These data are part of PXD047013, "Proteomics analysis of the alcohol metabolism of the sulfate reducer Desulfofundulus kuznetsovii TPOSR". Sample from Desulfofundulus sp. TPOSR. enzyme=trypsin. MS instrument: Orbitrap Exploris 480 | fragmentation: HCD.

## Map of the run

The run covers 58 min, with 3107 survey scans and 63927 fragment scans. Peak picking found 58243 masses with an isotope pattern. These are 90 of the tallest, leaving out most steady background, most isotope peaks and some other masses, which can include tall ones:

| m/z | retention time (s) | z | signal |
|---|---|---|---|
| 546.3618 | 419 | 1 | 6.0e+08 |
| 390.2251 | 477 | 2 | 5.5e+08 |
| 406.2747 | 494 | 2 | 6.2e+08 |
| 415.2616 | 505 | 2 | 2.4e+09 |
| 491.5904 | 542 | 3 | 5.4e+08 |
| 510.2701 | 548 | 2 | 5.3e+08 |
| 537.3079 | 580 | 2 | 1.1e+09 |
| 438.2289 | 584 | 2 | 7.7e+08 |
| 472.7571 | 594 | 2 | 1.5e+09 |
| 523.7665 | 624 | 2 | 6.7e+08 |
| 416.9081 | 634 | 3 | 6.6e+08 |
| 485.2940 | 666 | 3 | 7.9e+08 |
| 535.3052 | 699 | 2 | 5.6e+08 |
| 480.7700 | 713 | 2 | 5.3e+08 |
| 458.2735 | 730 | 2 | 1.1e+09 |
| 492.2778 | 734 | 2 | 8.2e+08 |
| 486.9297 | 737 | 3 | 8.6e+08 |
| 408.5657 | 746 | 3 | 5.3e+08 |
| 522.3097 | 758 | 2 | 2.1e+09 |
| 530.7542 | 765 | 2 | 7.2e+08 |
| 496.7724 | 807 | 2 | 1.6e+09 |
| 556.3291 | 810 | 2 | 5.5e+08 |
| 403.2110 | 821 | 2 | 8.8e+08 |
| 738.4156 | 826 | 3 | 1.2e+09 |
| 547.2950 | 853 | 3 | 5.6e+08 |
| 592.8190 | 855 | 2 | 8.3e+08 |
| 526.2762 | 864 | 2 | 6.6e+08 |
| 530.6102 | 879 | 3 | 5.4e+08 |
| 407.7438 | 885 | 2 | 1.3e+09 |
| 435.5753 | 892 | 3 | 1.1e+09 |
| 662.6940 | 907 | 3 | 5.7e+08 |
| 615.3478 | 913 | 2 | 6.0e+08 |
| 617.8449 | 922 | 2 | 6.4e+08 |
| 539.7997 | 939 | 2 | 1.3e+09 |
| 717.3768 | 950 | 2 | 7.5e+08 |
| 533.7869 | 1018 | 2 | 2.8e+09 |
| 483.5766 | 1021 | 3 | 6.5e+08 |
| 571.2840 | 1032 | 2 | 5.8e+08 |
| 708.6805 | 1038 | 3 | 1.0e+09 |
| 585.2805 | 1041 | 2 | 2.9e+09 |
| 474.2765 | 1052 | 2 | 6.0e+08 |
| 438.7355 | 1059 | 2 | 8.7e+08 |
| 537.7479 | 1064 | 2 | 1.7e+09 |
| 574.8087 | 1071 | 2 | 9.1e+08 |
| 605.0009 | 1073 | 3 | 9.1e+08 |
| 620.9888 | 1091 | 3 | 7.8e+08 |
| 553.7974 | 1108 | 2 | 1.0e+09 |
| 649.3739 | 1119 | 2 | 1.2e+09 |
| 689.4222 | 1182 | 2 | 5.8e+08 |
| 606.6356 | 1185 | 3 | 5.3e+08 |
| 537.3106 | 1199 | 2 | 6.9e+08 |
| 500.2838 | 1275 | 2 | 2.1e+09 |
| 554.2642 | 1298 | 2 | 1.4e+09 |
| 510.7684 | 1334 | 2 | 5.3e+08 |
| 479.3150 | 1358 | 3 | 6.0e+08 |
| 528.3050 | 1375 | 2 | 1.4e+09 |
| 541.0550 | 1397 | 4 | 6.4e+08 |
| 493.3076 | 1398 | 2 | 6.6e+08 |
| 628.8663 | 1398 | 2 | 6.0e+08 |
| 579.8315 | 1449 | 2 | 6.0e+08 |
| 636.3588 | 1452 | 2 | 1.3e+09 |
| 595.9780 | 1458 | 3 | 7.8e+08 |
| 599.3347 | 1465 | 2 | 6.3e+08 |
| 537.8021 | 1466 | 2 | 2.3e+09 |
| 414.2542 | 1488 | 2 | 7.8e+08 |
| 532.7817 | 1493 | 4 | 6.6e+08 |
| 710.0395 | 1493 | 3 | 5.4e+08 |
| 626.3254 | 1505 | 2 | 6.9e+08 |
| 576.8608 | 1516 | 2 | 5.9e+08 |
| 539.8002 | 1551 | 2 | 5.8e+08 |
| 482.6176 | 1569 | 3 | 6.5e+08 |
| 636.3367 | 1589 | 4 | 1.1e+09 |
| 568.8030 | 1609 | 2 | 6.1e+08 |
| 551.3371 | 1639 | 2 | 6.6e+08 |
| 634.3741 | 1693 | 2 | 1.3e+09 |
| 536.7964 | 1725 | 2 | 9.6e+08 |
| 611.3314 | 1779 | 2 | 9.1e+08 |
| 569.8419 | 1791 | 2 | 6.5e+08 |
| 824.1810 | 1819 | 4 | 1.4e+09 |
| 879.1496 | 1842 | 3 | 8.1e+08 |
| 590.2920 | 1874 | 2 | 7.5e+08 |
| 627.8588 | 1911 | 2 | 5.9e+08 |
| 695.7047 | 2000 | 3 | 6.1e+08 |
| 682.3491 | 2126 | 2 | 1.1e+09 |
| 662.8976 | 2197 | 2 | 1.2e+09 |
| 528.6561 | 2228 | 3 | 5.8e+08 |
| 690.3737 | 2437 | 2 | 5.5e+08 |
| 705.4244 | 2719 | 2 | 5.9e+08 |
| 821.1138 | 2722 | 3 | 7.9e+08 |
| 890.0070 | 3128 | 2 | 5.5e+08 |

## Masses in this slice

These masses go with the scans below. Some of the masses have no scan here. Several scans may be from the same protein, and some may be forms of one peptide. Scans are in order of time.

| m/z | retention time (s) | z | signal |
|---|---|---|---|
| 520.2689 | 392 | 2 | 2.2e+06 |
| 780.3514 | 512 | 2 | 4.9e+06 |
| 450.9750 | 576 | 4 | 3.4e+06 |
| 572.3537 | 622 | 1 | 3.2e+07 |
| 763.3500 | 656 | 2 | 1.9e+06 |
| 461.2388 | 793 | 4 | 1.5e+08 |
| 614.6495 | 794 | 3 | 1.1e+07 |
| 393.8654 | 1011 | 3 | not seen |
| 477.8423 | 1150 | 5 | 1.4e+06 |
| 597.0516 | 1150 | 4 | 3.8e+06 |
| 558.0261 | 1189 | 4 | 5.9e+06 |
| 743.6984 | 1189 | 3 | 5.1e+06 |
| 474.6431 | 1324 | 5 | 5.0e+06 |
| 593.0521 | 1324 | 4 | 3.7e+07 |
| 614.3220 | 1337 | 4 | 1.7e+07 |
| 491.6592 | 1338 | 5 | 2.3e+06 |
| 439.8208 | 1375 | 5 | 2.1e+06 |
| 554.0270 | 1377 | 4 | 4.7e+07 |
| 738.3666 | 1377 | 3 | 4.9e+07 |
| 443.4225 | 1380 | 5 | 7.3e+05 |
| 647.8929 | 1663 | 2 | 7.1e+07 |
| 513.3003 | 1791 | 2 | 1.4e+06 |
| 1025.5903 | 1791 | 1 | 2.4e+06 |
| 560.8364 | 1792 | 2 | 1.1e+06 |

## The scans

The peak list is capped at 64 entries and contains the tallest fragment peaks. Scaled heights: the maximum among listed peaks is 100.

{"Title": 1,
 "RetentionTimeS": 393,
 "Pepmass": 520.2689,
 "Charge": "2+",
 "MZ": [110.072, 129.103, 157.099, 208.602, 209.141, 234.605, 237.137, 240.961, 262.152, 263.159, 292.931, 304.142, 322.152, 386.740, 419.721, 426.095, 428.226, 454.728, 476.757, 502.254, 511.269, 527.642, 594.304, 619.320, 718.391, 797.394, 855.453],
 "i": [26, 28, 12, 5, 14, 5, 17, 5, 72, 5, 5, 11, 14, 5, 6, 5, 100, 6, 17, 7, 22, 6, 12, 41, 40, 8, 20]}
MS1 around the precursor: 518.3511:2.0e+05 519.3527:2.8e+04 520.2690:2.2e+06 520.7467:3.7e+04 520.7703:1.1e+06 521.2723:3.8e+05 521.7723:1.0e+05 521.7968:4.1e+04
Explained peaks:
262.152	y2 +SR
619.320	y5 +NKD
718.391	y6 +V
855.453	y7 +H
428.226	y7²⁺
476.757	y8²⁺ +P
322.152	b3 +SPH
419.721	y7-NH3²⁺
304.142	b3-H2O
157.099	a2
511.269	precursor-H2O²⁺
209.141	int(HV-CO)
237.137	int(HV)
110.072	imm H
Candidate: SPHVNKDSR
Estimated confidence: 99%
Alternatives: none in contention
From: Small ribosomal subunit protein uS10 (rpsJ, A0A1M6G7F8, Desulfofundulus thermosubterraneus)

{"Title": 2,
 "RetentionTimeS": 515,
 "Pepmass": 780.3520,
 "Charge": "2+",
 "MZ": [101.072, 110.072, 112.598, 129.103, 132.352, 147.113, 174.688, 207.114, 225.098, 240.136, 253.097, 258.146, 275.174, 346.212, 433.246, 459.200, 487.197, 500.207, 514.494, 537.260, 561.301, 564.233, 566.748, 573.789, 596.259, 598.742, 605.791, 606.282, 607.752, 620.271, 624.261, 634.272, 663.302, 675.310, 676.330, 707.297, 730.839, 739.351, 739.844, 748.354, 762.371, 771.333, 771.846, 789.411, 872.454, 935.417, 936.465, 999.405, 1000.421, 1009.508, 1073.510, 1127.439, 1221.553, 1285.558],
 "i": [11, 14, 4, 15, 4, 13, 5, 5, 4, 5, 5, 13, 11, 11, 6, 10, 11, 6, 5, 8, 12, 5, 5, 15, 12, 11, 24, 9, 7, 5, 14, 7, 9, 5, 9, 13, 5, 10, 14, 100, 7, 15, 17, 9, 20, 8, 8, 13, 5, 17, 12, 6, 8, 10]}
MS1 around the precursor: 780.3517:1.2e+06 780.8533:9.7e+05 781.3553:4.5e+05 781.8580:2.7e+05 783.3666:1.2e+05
Explained peaks:
147.113	y1 +K
275.174	y2 +Q
346.212	y3 +A
433.246	y4 +S
561.301	y5 +Q
676.330	y6 +D
789.411	y7 +L
936.465	y8 +M[Oxidation]
1073.510	y9 +H
537.260	y9²⁺
605.791	y10²⁺ +H
663.302	y11²⁺ +D
487.197	b4
624.261	b5 +H
999.405	b8 +M[Oxidation]LD
500.207	b8²⁺
564.233	b9²⁺ +Q
607.752	b10²⁺ +S
707.297	b12²⁺ +AQ
129.103	y1-H2O
258.146	y2-NH3
872.454	y8-CH4SO
1009.508	y9-CH4SO
573.789	y10-CH4SO²⁺
598.742	b10-H2O²⁺
634.272	b11-H2O²⁺
207.114	a2
459.200	a4
596.259	a5
748.354	precursor-CH4SO²⁺
771.846	precursor-NH3²⁺
225.098	int(DH-CO)
253.097	int(DH)
101.072	imm Q
110.072	imm H
Candidate: AYDHHM[Oxidation]LDQSAQK
Estimated confidence: 99%
Alternatives: none in contention
From: Small ribosomal subunit protein uS10 (rpsJ, A0A1M6G7F8, Desulfofundulus thermosubterraneus)

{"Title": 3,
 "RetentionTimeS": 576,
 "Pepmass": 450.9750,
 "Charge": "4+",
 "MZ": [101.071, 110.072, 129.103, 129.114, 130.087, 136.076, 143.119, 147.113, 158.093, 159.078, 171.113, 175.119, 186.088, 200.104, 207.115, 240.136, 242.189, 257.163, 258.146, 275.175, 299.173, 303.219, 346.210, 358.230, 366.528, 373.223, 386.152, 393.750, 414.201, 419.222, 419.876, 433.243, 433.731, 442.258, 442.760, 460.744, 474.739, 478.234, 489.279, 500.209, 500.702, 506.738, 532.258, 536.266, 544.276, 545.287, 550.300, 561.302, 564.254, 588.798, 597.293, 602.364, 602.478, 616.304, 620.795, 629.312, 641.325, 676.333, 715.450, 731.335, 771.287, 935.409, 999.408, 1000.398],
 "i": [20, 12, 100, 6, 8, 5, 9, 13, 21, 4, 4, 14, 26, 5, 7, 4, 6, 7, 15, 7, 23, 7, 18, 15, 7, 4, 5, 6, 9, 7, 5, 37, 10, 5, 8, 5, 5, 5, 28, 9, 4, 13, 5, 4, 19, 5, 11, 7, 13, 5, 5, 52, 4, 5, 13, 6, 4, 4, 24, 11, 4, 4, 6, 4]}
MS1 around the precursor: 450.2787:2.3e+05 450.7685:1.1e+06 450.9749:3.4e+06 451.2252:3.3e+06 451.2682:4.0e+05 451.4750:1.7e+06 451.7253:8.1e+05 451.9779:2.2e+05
Compared with scan 2, this peptide measures about 241.18 Da heavier. Shared peaks include scan 2's y1, y2, y3, y4, y5 and y6. Shifted by that mass, divided by the ion's charge: scan 2's b8²⁺ to 620.795 (b10²⁺ here).
Explained peaks:
147.113	y1 +K
275.175	y2 +Q
346.210	y3 +A
433.243	y4 +S
561.302	y5 +Q
676.333	y6 +D
242.189	b2 +LK
506.738	b8²⁺
620.795	b10²⁺ +LD
414.201	b10³⁺
129.103	y1-H2O
130.087	y1-NH3
257.163	y2-H2O
258.146	y2-NH3
544.276	y5-NH3
478.234	int(KAYD)
101.071	imm Q
110.072	imm H
136.076	imm Y
Candidate: LKAYDHHM[Oxidation]LDQSAQK
Estimated confidence: 99%
Alternatives: none in contention
From: Small ribosomal subunit protein uS10 (rpsJ, A0A1M6G7F8, Desulfofundulus thermosubterraneus)

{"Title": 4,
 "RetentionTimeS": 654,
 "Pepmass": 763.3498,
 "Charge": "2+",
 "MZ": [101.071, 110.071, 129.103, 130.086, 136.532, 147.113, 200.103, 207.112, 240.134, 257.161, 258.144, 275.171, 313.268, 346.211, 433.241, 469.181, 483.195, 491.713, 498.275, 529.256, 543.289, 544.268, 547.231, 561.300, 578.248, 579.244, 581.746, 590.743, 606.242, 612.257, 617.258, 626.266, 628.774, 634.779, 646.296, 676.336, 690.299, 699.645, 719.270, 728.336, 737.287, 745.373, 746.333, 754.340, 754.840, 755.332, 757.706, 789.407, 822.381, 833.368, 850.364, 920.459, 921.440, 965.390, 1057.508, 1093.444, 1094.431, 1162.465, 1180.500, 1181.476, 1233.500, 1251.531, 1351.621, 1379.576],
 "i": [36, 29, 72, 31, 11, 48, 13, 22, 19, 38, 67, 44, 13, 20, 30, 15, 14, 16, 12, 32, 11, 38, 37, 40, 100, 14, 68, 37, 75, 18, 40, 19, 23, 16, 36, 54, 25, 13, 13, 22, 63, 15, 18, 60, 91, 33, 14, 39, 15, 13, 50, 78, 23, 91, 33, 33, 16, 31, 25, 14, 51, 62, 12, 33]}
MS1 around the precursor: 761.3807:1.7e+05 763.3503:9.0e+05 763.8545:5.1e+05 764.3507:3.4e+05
Against scan 2, the neutral mass is about 34.00 Da lighter. Shared peaks include that scan's y1, y2, y3, y4, y5, y6 and y7. Shifted by that mass, divided by the ion's charge: that scan's b8 to 965.390, b8²⁺ to 483.195, b9²⁺ to 547.231, b10²⁺ to 590.743, b12²⁺ to 690.299.
Explained peaks:
147.113	y1 +K
275.171	y2 +Q
346.211	y3 +A
433.241	y4 +S
561.300	y5 +Q
676.336	y6 +D
789.407	y7 +L
920.459	y8 +M
1057.508	y9 +H
529.256	y9²⁺
646.296	y11²⁺ +D[Dehydrated]H
469.181	b4
606.242	b5 +H
737.287	b6 +M
850.364	b7 +L
965.390	b8 +D
483.195	b8²⁺
1093.444	b9 +Q
547.231	b9²⁺
1180.500	b10 +S
590.743	b10²⁺
1251.531	b11 +A
626.266	b11²⁺
1379.576	b12 +Q
690.299	b12²⁺
129.103	y1-H2O
130.086	y1-NH3
257.161	y2-H2O
258.144	y2-NH3
543.289	y5-H2O
544.268	y5-NH3
719.270	b6-H2O
1162.465	b10-H2O
581.746	b10-H2O²⁺
1233.500	b11-H2O
617.258	b11-H2O²⁺
207.112	a2
578.248	a5
754.340	precursor-H2O²⁺
754.840	precursor-NH3²⁺
200.103	int(AQ)
101.071	imm Q
110.071	imm H
Candidate: AYD[Dehydrated]HHMLDQSAQK
Estimated confidence: 90%
Alternatives: none in contention
From: Small ribosomal subunit protein uS10 (rpsJ, A0A1M6G7F8, Desulfofundulus thermosubterraneus)

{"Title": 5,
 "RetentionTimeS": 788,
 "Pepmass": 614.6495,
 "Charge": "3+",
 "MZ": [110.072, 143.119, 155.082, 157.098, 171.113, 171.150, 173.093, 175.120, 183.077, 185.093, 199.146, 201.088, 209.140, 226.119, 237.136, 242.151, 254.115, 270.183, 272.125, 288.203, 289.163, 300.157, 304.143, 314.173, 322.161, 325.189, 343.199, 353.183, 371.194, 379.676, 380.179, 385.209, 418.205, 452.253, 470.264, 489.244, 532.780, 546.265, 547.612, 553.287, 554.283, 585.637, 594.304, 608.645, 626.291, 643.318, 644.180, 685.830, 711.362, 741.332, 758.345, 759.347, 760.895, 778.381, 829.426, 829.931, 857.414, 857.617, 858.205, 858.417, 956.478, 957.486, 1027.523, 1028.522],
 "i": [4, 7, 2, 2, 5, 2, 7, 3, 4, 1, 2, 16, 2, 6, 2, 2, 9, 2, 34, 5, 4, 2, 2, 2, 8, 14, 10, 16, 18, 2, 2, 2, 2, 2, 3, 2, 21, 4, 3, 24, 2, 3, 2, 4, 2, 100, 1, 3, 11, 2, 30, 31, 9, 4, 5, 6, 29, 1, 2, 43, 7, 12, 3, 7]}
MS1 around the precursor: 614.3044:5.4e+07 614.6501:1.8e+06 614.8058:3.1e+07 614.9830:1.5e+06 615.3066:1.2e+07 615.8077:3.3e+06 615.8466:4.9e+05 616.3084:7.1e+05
Explained peaks:
175.120	y1 +R
288.203	y2 +I
532.780	y8²⁺
711.362	y11²⁺ +NKD
760.895	y12²⁺ +V
829.426	y13²⁺ +H
553.287	y13³⁺
585.637	y14³⁺ +P
185.093	b2 +SP
778.381	b7
304.143	b3-H2O
157.098	a2
608.645	precursor-H2O³⁺
110.072	imm H
829.931	y13²⁺ isotope
Candidate: SPHVNKDSREQFEIR
Estimated confidence: 90%
Alternatives: none in contention
From: Small ribosomal subunit protein uS10 (rpsJ, A0A1M6G7F8, Desulfofundulus thermosubterraneus)
Probably mixed in: EAAVVDPGAEGGR, charge 2, m/z 614.30; its peaks: b2 201.088, b3 272.125, y3 289.163, b4 371.194, y4 418.205, b5 470.264, y5 489.244, y6 546.265, y7 643.318, y8 758.345, y9 857.414, y10 956.478, y11 1027.523

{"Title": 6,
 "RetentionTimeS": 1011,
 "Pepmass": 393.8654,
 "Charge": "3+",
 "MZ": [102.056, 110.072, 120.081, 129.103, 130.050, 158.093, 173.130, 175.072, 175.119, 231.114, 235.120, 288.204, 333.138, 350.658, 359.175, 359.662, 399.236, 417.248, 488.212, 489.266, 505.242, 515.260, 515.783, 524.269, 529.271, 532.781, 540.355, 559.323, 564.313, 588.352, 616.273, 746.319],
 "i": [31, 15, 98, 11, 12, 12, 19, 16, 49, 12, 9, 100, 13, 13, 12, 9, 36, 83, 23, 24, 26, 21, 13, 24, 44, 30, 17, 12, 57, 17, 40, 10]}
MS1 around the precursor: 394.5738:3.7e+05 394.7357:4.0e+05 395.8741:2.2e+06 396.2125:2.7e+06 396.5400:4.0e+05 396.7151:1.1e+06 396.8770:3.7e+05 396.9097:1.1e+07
Relative to scan 5, this peptide measures about 662.35 Da lighter. Recurring here: that scan's y1, y2 and y8²⁺.
Explained peaks:
175.119	y1 +R
288.204	y2 +I
417.248	y3 +E
564.313	y4 +F
489.266	y7²⁺ +REQ
532.781	y8²⁺ +S
488.212	b4
616.273	b5 +Q
158.093	y1-NH3
399.236	y3-H2O
524.269	y8-NH3²⁺
746.319	b6-NH3
175.072	a2
102.056	imm E
120.081	imm F
Candidate: DSREQFEIR
Estimated confidence: 99%
Alternatives: none in contention
From: Small ribosomal subunit protein uS10 (rpsJ, A0A1M6G7F8, Desulfofundulus thermosubterraneus)

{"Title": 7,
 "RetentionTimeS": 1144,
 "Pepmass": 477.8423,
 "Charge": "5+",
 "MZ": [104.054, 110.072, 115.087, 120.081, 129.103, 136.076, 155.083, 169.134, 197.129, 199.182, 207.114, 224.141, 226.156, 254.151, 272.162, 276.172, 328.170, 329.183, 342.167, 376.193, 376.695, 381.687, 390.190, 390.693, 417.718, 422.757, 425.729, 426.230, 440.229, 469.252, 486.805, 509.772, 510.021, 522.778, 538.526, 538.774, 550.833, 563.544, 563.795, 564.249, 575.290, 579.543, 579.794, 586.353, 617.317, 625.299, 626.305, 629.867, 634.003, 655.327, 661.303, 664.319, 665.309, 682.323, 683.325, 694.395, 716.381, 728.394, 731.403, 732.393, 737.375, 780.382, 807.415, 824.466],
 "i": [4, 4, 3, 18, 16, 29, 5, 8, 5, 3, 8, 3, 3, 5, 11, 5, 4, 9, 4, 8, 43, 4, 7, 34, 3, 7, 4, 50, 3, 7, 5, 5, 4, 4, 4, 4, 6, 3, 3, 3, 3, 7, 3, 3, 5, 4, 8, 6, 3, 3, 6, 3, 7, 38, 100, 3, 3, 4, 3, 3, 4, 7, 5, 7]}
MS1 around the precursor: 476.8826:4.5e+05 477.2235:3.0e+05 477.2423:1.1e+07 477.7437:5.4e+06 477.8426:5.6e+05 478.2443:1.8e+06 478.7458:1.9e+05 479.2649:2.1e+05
Explained peaks:
422.757	y7²⁺
486.805	y8²⁺ +K
550.833	y9²⁺ +Q
586.353	y10²⁺ +A
629.867	y11²⁺ +S
207.114	a2
104.054	imm M
110.072	imm H
136.076	imm Y
Candidate: AYDHHM[Oxidation]LDQSAQKIVETARR
Estimated confidence: 90%
Alternatives: none in contention
From: Small ribosomal subunit protein uS10 (rpsJ, A0A1M6G7F8, Desulfofundulus thermosubterraneus)

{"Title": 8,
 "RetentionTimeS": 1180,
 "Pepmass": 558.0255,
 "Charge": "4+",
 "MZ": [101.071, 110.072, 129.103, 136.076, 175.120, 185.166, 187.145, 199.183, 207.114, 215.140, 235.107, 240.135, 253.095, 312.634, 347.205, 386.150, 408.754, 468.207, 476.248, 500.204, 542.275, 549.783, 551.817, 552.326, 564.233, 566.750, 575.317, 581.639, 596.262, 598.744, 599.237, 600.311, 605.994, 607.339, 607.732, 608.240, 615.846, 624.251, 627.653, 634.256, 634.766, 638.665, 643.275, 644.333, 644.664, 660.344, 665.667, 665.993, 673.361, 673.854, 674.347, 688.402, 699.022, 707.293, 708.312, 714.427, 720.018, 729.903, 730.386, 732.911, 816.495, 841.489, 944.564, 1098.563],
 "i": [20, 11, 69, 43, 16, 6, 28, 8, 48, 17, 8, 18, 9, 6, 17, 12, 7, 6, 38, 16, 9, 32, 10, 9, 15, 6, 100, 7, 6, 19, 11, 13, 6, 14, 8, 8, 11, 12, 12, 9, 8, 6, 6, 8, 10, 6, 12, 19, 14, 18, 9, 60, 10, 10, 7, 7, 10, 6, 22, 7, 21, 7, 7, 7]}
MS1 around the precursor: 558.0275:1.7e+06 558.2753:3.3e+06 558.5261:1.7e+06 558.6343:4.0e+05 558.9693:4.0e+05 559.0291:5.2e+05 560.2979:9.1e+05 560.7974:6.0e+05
Compared with scan 2, this peptide measures about 669.38 Da heavier. Recurring here: that scan's b5, b8²⁺, b9²⁺ and b12²⁺. Shifted by that mass: that scan's y1 to 816.495 (y7 here), y2 to 944.564 (y8 here).
Explained peaks:
175.120	y1 +R
347.205	y3 +TA
476.248	y4 +E
575.317	y5 +V
688.402	y6 +I
816.495	y7 +K
408.754	y7²⁺
944.564	y8 +Q
551.817	y10²⁺ +SA
615.846	y11²⁺ +Q
673.361	y12²⁺ +D
729.903	y13²⁺ +L
581.639	y15³⁺ +HM[Oxidation]
665.667	y17³⁺ +DH
720.018	y18³⁺ +Y
235.107	b2 +AY
624.251	b5 +DHH
312.634	b5²⁺
386.150	b6²⁺ +M[Oxidation]
500.204	b8²⁺ +LD
564.233	b9²⁺ +Q
643.275	b11²⁺ +SA
707.293	b12²⁺ +Q
607.339	y11-NH3²⁺
598.744	b10-H2O²⁺
599.237	b10-NH3²⁺
634.256	b11-H2O²⁺
634.766	b11-NH3²⁺
207.114	a2
596.262	a5
253.095	int(DH)
101.071	imm Q
110.072	imm H
136.076	imm Y
Candidate: AYDHHM[Oxidation]LDQSAQKIVETAR
Estimated confidence: 99%
Alternatives: none in contention
From: Small ribosomal subunit protein uS10 (rpsJ, A0A1M6G7F8, Desulfofundulus thermosubterraneus)

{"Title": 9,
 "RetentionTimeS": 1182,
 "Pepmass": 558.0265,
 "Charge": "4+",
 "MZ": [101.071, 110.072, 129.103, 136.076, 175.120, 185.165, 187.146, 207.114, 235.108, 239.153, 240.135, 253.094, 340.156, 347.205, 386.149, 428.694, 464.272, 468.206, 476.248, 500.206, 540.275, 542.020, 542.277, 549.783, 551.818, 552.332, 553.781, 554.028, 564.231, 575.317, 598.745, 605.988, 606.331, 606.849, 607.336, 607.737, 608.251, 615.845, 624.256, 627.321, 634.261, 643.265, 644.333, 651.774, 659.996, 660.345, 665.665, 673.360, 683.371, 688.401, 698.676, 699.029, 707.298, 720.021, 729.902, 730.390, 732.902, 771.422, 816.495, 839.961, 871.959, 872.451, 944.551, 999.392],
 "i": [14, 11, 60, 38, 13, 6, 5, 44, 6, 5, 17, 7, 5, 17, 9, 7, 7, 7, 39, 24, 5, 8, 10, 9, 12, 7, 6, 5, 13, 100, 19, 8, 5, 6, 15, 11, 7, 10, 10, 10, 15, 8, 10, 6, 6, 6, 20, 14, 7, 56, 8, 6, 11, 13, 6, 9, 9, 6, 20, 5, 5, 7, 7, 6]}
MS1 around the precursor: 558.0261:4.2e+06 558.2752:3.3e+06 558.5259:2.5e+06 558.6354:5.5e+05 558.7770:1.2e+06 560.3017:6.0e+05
The same precursor as scan 8 and at about the same time. The peaks in common include scan 8's y7, y8, y10²⁺, y11²⁺, y12²⁺, y13²⁺, y17³⁺ and y18³⁺.
Explained peaks:
175.120	y1 +R
347.205	y3 +TA
476.248	y4 +E
575.317	y5 +V
688.401	y6 +I
816.495	y7 +K
944.551	y8 +Q
551.818	y10²⁺ +SA
615.845	y11²⁺ +Q
673.360	y12²⁺ +D
729.902	y13²⁺ +L
871.959	y15²⁺ +HM[Oxidation]
627.321	y16³⁺ +H
665.665	y17³⁺ +D
720.021	y18³⁺ +Y
235.108	b2 +AY
624.256	b5 +DHH
386.149	b6²⁺ +M[Oxidation]
999.392	b8 +LD
500.206	b8²⁺
564.231	b9²⁺ +Q
643.265	b11²⁺ +SA
707.298	b12²⁺ +Q
464.272	y8-NH3²⁺
607.336	y11-NH3²⁺
598.745	b10-H2O²⁺
634.261	b11-H2O²⁺
207.114	a2
253.094	int(DH)
101.071	imm Q
110.072	imm H
136.076	imm Y
Candidate: AYDHHM[Oxidation]LDQSAQKIVETAR
Estimated confidence: 99%
Alternatives: none in contention
From: Small ribosomal subunit protein uS10 (rpsJ, A0A1M6G7F8, Desulfofundulus thermosubterraneus)

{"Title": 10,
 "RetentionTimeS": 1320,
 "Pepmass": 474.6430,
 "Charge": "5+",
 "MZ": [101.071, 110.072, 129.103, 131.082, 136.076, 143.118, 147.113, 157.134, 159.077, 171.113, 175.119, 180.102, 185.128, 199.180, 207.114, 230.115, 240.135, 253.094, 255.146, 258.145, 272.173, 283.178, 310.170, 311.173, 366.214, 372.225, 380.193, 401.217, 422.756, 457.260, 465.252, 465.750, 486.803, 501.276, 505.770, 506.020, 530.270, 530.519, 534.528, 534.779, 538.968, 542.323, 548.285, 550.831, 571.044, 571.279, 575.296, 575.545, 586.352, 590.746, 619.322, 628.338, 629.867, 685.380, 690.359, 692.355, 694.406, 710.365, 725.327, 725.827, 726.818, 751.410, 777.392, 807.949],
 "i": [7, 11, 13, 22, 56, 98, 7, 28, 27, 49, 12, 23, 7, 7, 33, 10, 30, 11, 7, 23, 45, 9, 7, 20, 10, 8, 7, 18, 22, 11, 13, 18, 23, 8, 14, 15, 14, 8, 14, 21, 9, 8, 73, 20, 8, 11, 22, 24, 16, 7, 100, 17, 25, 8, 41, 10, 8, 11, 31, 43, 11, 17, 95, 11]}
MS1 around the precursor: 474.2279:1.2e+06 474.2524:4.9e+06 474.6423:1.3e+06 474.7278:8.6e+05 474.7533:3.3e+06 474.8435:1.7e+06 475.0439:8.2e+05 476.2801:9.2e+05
Compared with scan 7, the neutral mass is about 16.00 Da lighter. The peaks in common include that scan's y7²⁺, y8²⁺, y9²⁺, y10²⁺ and y11²⁺.
Explained peaks:
175.119	y1 +R
366.214	y6²⁺
422.756	y7²⁺ +I
486.803	y8²⁺ +K
550.831	y9²⁺ +Q
586.352	y10²⁺ +A
629.867	y11²⁺ +S
751.410	y13²⁺ +DQ
501.276	y13³⁺
807.949	y14²⁺ +L
538.968	y14³⁺
628.338	y16³⁺ +HM
542.323	y9-NH3²⁺
685.380	y12-NH3²⁺
590.746	b10-H2O²⁺
207.114	a2
101.071	imm Q
110.072	imm H
136.076	imm Y
Candidate: AYDHHMLDQSAQKIVETARR
Estimated confidence: 99%
Alternatives: none in contention
From: Small ribosomal subunit protein uS10 (rpsJ, A0A1M6G7F8, Desulfofundulus thermosubterraneus)

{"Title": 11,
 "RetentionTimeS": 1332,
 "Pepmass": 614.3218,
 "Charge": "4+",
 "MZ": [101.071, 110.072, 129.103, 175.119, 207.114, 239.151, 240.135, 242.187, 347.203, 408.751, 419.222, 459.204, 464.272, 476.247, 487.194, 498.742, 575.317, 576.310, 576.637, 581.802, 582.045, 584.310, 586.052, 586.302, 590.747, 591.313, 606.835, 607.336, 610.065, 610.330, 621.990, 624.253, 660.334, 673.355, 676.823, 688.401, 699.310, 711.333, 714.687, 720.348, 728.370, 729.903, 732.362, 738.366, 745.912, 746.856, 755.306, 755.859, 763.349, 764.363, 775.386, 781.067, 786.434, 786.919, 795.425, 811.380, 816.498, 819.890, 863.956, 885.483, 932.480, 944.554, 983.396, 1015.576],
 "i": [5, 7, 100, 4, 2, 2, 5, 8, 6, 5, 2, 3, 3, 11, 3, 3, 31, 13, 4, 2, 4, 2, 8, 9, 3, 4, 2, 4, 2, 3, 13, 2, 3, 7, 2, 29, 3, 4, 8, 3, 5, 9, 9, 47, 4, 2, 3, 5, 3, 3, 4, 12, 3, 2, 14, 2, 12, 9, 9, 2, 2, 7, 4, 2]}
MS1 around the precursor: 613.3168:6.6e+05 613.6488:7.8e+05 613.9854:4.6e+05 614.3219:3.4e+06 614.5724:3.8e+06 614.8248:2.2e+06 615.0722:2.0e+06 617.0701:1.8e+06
Compared with scan 9, the neutral mass is about 225.18 Da heavier. Recurring here: scan 9's y3, y4, y5, y6, y7, y8, y12²⁺ and y13²⁺. Shifted by that mass, divided by the ion's charge: scan 9's b6²⁺ to 498.742 (b8²⁺ here), b9²⁺ to 676.823 (b11²⁺ here), b11²⁺ to 755.859 (b13²⁺ here), b12²⁺ to 819.890 (b14²⁺ here).
Explained peaks:
175.119	y1 +R
347.203	y3 +TA
476.247	y4 +E
575.317	y5 +V
688.401	y6 +I
816.498	y7 +K
408.751	y7²⁺
944.554	y8 +Q
1015.576	y9 +A
673.355	y12²⁺ +DQS
729.903	y13²⁺ +L
795.425	y14²⁺ +M
863.956	y15²⁺ +H
576.310	y15³⁺
932.480	y16²⁺ +H
621.990	y16³⁺
714.687	y18³⁺ +YD
738.366	y19³⁺ +A
781.067	y20³⁺ +K
586.052	y20⁴⁺
242.187	b2 +LK
591.313	b5 +AYD
728.370	b6 +H
498.742	b8²⁺ +HM
676.823	b11²⁺ +LDQ
720.348	b12²⁺ +S
755.859	b13²⁺ +A
819.890	b14²⁺ +Q
660.334	b17³⁺ +KIV
464.272	y8-NH3²⁺
606.835	y11-H2O²⁺
607.336	y11-NH3²⁺
786.919	y14-NH3²⁺
746.856	b13-H2O²⁺
811.380	b14-NH3²⁺
610.065	precursor-NH3⁴⁺
487.194	int(AYDH)
101.071	imm Q
110.072	imm H
586.302	y20⁴⁺ isotope
Candidate: LKAYDHHMLDQSAQKIVETAR
Estimated confidence: 99%
Alternatives: none in contention
From: Small ribosomal subunit protein uS10 (rpsJ, A0A1M6G7F8, Desulfofundulus thermosubterraneus)

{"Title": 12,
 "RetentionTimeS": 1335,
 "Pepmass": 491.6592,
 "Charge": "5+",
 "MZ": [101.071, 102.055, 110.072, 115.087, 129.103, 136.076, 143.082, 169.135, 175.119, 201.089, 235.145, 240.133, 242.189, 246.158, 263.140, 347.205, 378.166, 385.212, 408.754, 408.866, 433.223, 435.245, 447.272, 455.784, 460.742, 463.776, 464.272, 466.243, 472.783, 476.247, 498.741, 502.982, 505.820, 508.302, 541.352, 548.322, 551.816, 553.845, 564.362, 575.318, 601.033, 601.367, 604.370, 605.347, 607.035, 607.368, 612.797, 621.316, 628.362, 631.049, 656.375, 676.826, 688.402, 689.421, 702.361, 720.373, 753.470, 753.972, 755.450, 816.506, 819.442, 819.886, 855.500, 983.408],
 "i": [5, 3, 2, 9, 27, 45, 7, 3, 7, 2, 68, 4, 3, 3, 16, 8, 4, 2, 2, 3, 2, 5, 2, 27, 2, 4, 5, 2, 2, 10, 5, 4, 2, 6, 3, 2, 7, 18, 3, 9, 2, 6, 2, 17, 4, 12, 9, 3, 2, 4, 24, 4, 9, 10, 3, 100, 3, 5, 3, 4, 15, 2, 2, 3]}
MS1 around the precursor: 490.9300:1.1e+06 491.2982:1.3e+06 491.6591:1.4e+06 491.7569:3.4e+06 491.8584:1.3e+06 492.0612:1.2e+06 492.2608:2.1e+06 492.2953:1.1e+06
The same neutral mass as scan 11, at another charge and at about the same time. Recurring here: scan 11's b14²⁺, y1, y3, y4, y5, y6, y7 and y7²⁺.
Explained peaks:
175.119	y1 +R
246.158	y2 +A
347.205	y3 +T
476.247	y4 +E
575.318	y5 +V
688.402	y6 +I
816.506	y7 +K
408.754	y7²⁺
472.783	y8²⁺ +Q
508.302	y9²⁺ +A
551.816	y10²⁺ +S
242.189	b2 +LK
433.223	b7²⁺
498.741	b8²⁺ +M
612.797	b10²⁺ +LD
408.866	b10³⁺
676.826	b11²⁺ +Q
819.886	b14²⁺ +SAQ
463.776	y8-H2O²⁺
464.272	y8-NH3²⁺
101.071	imm Q
102.055	imm E
110.072	imm H
136.076	imm Y
Candidate: LKAYDHHMLDQSAQKIVETAR
Estimated confidence: 99%
Alternatives: none in contention
From: Small ribosomal subunit protein uS10 (rpsJ, A0A1M6G7F8, Desulfofundulus thermosubterraneus)

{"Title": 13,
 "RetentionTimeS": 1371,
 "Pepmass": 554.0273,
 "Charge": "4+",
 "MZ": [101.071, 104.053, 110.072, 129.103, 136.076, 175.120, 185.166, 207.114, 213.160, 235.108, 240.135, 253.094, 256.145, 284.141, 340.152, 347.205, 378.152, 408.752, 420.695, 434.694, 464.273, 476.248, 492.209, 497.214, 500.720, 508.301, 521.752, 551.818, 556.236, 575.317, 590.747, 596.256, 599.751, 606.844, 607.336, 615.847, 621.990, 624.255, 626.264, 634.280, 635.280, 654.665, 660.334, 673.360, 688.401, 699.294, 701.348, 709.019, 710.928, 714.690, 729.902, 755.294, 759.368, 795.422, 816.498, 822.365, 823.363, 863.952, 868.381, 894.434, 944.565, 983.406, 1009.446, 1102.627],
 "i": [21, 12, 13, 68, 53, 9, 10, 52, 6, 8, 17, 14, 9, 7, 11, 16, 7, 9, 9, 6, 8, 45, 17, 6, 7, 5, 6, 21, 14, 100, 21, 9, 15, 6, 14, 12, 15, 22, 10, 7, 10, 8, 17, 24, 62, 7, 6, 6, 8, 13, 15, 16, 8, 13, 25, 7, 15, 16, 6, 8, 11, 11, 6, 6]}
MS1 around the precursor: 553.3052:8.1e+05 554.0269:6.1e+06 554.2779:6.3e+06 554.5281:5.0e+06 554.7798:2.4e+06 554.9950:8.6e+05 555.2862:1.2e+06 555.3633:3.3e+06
Compared with scan 8, this peptide measures about 15.99 Da lighter. Recurring here: scan 8's y6, y7, y7²⁺, y8, y10²⁺, y11²⁺, y12²⁺ and y13²⁺. Shifted by that mass, divided by the ion's charge: scan 8's b6²⁺ to 378.152, b8²⁺ to 492.209, b9²⁺ to 556.236, y17³⁺ to 660.334, y18³⁺ to 714.690.
Explained peaks:
175.120	y1 +R
347.205	y3 +TA
476.248	y4 +E
575.317	y5 +V
688.401	y6 +I
816.498	y7 +K
408.752	y7²⁺
944.565	y8 +Q
508.301	y9²⁺ +A
1102.627	y10 +S
551.818	y10²⁺
615.847	y11²⁺ +Q
673.360	y12²⁺ +D
729.902	y13²⁺ +L
795.422	y14²⁺ +M
863.952	y15²⁺ +H
621.990	y16³⁺ +H
660.334	y17³⁺ +D
714.690	y18³⁺ +Y
235.108	b2 +AY
624.255	b5 +DHH
755.294	b6 +M
378.152	b6²⁺
868.381	b7 +L
434.694	b7²⁺
983.406	b8 +D
492.209	b8²⁺
556.236	b9²⁺ +Q
599.751	b10²⁺ +S
464.273	y8-NH3²⁺
606.844	y11-H2O²⁺
607.336	y11-NH3²⁺
590.747	b10-H2O²⁺
626.264	b11-H2O²⁺
207.114	a2
596.256	a5
185.166	int(IV-CO)
213.160	int(IV)
253.094	int(DH)
101.071	imm Q
104.053	imm M
110.072	imm H
136.076	imm Y
Candidate: AYDHHMLDQSAQKIVETAR
Estimated confidence: 99%
Alternatives: none in contention
From: Small ribosomal subunit protein uS10 (rpsJ, A0A1M6G7F8, Desulfofundulus thermosubterraneus)

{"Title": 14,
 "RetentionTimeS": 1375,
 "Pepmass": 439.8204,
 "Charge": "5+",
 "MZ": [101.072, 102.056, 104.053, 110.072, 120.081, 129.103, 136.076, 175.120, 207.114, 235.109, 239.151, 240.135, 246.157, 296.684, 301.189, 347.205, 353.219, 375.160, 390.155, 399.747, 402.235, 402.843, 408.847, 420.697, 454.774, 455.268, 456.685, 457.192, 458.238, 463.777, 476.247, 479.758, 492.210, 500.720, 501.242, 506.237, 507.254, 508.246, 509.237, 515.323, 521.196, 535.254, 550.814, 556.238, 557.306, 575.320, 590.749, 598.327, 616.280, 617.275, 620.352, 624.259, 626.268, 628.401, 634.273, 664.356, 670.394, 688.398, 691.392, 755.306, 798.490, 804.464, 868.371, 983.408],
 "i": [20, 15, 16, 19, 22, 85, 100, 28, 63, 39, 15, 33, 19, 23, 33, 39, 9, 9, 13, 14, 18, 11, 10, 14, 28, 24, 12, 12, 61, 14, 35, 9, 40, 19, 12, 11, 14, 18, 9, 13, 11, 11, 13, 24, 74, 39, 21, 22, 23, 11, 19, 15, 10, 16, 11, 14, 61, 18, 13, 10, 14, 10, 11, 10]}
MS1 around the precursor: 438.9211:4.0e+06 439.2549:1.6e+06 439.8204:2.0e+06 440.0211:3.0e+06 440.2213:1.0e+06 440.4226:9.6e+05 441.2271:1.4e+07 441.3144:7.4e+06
Explained peaks: none made
Candidate: none found

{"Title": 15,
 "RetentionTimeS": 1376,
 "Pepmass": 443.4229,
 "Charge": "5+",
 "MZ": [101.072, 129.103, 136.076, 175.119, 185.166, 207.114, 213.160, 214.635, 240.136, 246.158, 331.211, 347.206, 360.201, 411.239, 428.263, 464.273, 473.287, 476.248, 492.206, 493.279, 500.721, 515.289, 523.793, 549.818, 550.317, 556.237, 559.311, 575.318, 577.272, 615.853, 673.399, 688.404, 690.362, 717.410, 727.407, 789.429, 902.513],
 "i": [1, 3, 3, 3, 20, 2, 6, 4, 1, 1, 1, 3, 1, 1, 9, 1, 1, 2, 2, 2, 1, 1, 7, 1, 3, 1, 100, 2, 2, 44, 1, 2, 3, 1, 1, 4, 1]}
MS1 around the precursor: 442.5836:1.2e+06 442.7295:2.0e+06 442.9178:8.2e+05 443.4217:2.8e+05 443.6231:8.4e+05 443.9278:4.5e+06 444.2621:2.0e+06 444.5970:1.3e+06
The same neutral mass as scan 13, at another charge and at about the same time. Recurring here: scan 13's b8²⁺, b9²⁺, y1, y3, y4, y5, y6 and y11²⁺.
Explained peaks:
175.119	y1 +R
246.158	y2 +A
347.206	y3 +T
476.248	y4 +E
575.318	y5 +V
688.404	y6 +I
615.853	y11²⁺
492.206	b8²⁺
556.237	b9²⁺ +Q
464.273	y8-NH3²⁺
207.114	a2
101.072	imm Q
136.076	imm Y
Candidate: AYDHHMLDQSAQKIVETAR
Estimated confidence: 90%
Alternatives: none in contention
From: Small ribosomal subunit protein uS10 (rpsJ, A0A1M6G7F8, Desulfofundulus thermosubterraneus)
Probably mixed in: VLAYRGEIPGVR, charge 3, m/z 443.93; its peaks: b2 213.160, y3 331.211, y4 428.263, b7 789.429, b8 902.513

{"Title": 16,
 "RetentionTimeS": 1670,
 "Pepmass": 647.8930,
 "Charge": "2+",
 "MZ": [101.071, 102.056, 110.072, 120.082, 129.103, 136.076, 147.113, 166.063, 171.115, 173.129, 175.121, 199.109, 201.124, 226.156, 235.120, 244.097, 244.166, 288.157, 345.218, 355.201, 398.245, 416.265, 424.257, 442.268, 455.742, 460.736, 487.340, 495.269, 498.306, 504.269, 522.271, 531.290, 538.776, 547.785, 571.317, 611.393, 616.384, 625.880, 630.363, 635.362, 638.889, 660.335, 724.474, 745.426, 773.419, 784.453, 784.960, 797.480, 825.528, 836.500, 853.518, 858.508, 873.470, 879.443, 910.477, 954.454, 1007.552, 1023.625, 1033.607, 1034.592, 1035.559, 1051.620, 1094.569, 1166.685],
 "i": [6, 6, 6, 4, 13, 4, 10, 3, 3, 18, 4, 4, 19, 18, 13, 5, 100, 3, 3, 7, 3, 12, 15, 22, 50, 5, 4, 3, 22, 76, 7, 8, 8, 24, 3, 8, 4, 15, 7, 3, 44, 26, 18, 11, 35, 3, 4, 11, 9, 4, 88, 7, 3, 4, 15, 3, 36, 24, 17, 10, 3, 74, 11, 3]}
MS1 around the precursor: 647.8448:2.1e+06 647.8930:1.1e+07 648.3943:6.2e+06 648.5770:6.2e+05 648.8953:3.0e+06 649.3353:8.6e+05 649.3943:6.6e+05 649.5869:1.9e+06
Explained peaks:
147.113	y1 +K
244.166	y2 +P
345.218	y3 +T
442.268	y4 +P
797.480	y7 +ILE
498.306	b4
611.393	b5 +I
724.474	b6 +L
853.518	b7 +E
1051.620	b9 +PT
129.103	y1-H2O
226.156	y2-H2O
424.257	y4-H2O
1033.607	b9-H2O
1034.592	b9-NH3
825.528	a7
1023.625	a9
638.889	precursor-H2O²⁺
171.115	int(PT-CO)
199.109	int(PT)
102.056	imm E
Candidate: RLIDILEPTPK
Estimated confidence: 99%
Alternatives: none in contention
From: Small ribosomal subunit protein uS10 (rpsJ, A0A1M6G7F8, Desulfofundulus thermosubterraneus)

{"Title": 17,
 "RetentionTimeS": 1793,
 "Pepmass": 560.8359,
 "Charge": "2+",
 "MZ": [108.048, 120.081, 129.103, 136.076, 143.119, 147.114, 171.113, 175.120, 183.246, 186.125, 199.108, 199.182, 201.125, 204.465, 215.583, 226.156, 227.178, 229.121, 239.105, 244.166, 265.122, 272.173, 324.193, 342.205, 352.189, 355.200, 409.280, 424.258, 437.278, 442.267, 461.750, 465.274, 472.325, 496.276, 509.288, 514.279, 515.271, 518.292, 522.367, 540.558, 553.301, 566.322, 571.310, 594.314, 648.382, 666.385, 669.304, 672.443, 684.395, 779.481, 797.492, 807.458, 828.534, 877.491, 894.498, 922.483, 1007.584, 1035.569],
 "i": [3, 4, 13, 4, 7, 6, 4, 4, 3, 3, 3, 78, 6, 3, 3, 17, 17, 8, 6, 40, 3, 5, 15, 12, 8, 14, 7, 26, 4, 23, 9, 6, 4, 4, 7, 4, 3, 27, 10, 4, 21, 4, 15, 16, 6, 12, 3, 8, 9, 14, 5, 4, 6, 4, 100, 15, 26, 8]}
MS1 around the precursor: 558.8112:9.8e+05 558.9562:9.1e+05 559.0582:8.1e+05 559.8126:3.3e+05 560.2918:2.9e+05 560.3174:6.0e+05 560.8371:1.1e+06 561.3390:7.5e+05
Explained peaks: none made
Candidate: none found

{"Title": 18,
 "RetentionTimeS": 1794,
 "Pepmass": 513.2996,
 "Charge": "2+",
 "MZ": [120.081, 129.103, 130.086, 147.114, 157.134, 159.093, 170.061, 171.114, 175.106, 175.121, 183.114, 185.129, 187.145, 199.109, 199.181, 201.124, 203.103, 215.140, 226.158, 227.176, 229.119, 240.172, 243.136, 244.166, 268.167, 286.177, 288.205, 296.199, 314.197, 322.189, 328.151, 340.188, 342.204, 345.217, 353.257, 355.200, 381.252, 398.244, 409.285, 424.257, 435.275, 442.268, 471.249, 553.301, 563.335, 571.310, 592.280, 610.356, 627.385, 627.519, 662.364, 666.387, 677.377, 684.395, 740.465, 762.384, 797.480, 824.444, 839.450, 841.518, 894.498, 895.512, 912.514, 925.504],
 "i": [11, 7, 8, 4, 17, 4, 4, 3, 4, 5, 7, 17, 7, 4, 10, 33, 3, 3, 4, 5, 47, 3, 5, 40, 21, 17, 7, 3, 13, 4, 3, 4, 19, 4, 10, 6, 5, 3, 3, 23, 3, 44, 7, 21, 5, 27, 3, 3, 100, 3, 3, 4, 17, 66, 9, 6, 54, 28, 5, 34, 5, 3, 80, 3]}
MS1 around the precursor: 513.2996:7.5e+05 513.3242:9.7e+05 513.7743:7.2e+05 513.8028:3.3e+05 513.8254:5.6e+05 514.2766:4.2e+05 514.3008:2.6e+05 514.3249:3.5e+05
Relative to scan 16, the neutral mass is about 269.19 Da lighter. Shared peaks include scan 16's y1, y2, y3, y4 and y7. Shifted by that mass: that scan's b4 to 229.119 (b2 here), b5 to 342.204 (b3 here).
Explained peaks:
147.114	y1 +K
244.166	y2 +P
345.217	y3 +T
442.268	y4 +P
571.310	y5 +E
684.395	y6 +L
797.480	y7 +I
912.514	y8 +D
229.119	b2 +ID
342.204	b3 +I
129.103	y1-H2O
130.086	y1-NH3
226.158	y2-H2O
424.257	y4-H2O
553.301	y5-H2O
666.387	y6-H2O
894.498	y8-H2O
201.124	a2
171.114	int(PT-CO)
199.109	int(PT)
199.181	int(IL-CO)
215.140	int(LE-CO)
227.176	int(IL)
243.136	int(LE)
328.151	int(EPT)
340.188	int(LEP)
471.249	int(DILE)
Candidate: IDILEPTPK
Estimated confidence: 99%
Alternatives: none in contention
From: Small ribosomal subunit protein uS10 (rpsJ, A0A1M6G7F8, Desulfofundulus thermosubterraneus)

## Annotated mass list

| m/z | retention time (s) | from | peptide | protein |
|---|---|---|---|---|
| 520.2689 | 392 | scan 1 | SPHVNKDSR | rpsJ |
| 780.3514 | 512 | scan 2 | AYDHHM[Oxidation]LDQSAQK | rpsJ |
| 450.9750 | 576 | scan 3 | LKAYDHHM[Oxidation]LDQSAQK | rpsJ |
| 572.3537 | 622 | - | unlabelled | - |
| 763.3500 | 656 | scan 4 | AYD[Dehydrated]HHMLDQSAQK | rpsJ |
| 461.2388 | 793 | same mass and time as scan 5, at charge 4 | SPHVNKDSREQFEIR | rpsJ |
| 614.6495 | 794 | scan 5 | SPHVNKDSREQFEIR | rpsJ |
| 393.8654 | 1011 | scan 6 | DSREQFEIR | rpsJ |
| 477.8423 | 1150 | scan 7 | AYDHHM[Oxidation]LDQSAQKIVETARR | rpsJ |
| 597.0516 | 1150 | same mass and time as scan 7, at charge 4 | AYDHHM[Oxidation]LDQSAQKIVETARR | rpsJ |
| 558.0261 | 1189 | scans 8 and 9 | AYDHHM[Oxidation]LDQSAQKIVETAR | rpsJ |
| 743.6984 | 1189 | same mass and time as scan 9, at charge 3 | AYDHHM[Oxidation]LDQSAQKIVETAR | rpsJ |
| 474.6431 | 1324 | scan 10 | AYDHHMLDQSAQKIVETARR | rpsJ |
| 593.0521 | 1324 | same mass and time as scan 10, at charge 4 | AYDHHMLDQSAQKIVETARR | rpsJ |
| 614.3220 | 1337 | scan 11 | LKAYDHHMLDQSAQKIVETAR | rpsJ |
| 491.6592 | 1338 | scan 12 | LKAYDHHMLDQSAQKIVETAR | rpsJ |
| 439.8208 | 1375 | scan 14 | unlabelled | - |
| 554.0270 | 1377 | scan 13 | AYDHHMLDQSAQKIVETAR | rpsJ |
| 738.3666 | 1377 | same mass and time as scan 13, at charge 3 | AYDHHMLDQSAQKIVETAR | rpsJ |
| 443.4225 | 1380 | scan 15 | AYDHHMLDQSAQKIVETAR | rpsJ |
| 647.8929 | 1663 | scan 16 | RLIDILEPTPK | rpsJ |
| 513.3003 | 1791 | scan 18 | IDILEPTPK | rpsJ |
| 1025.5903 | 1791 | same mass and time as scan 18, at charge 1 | IDILEPTPK | rpsJ |
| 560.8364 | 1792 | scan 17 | unlabelled | - |

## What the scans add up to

- Scans 1, 2, 3, 4, 5, 6, 7, 8, 9, 10, 11, 12, 13, 15, 16 and 18: 10 peptides of Small ribosomal subunit protein uS10 (rpsJ, A0A1M6G7F8, Desulfofundulus thermosubterraneus). These scans cover residues 10-31, 54-68 and 72-82 of its 102 residues.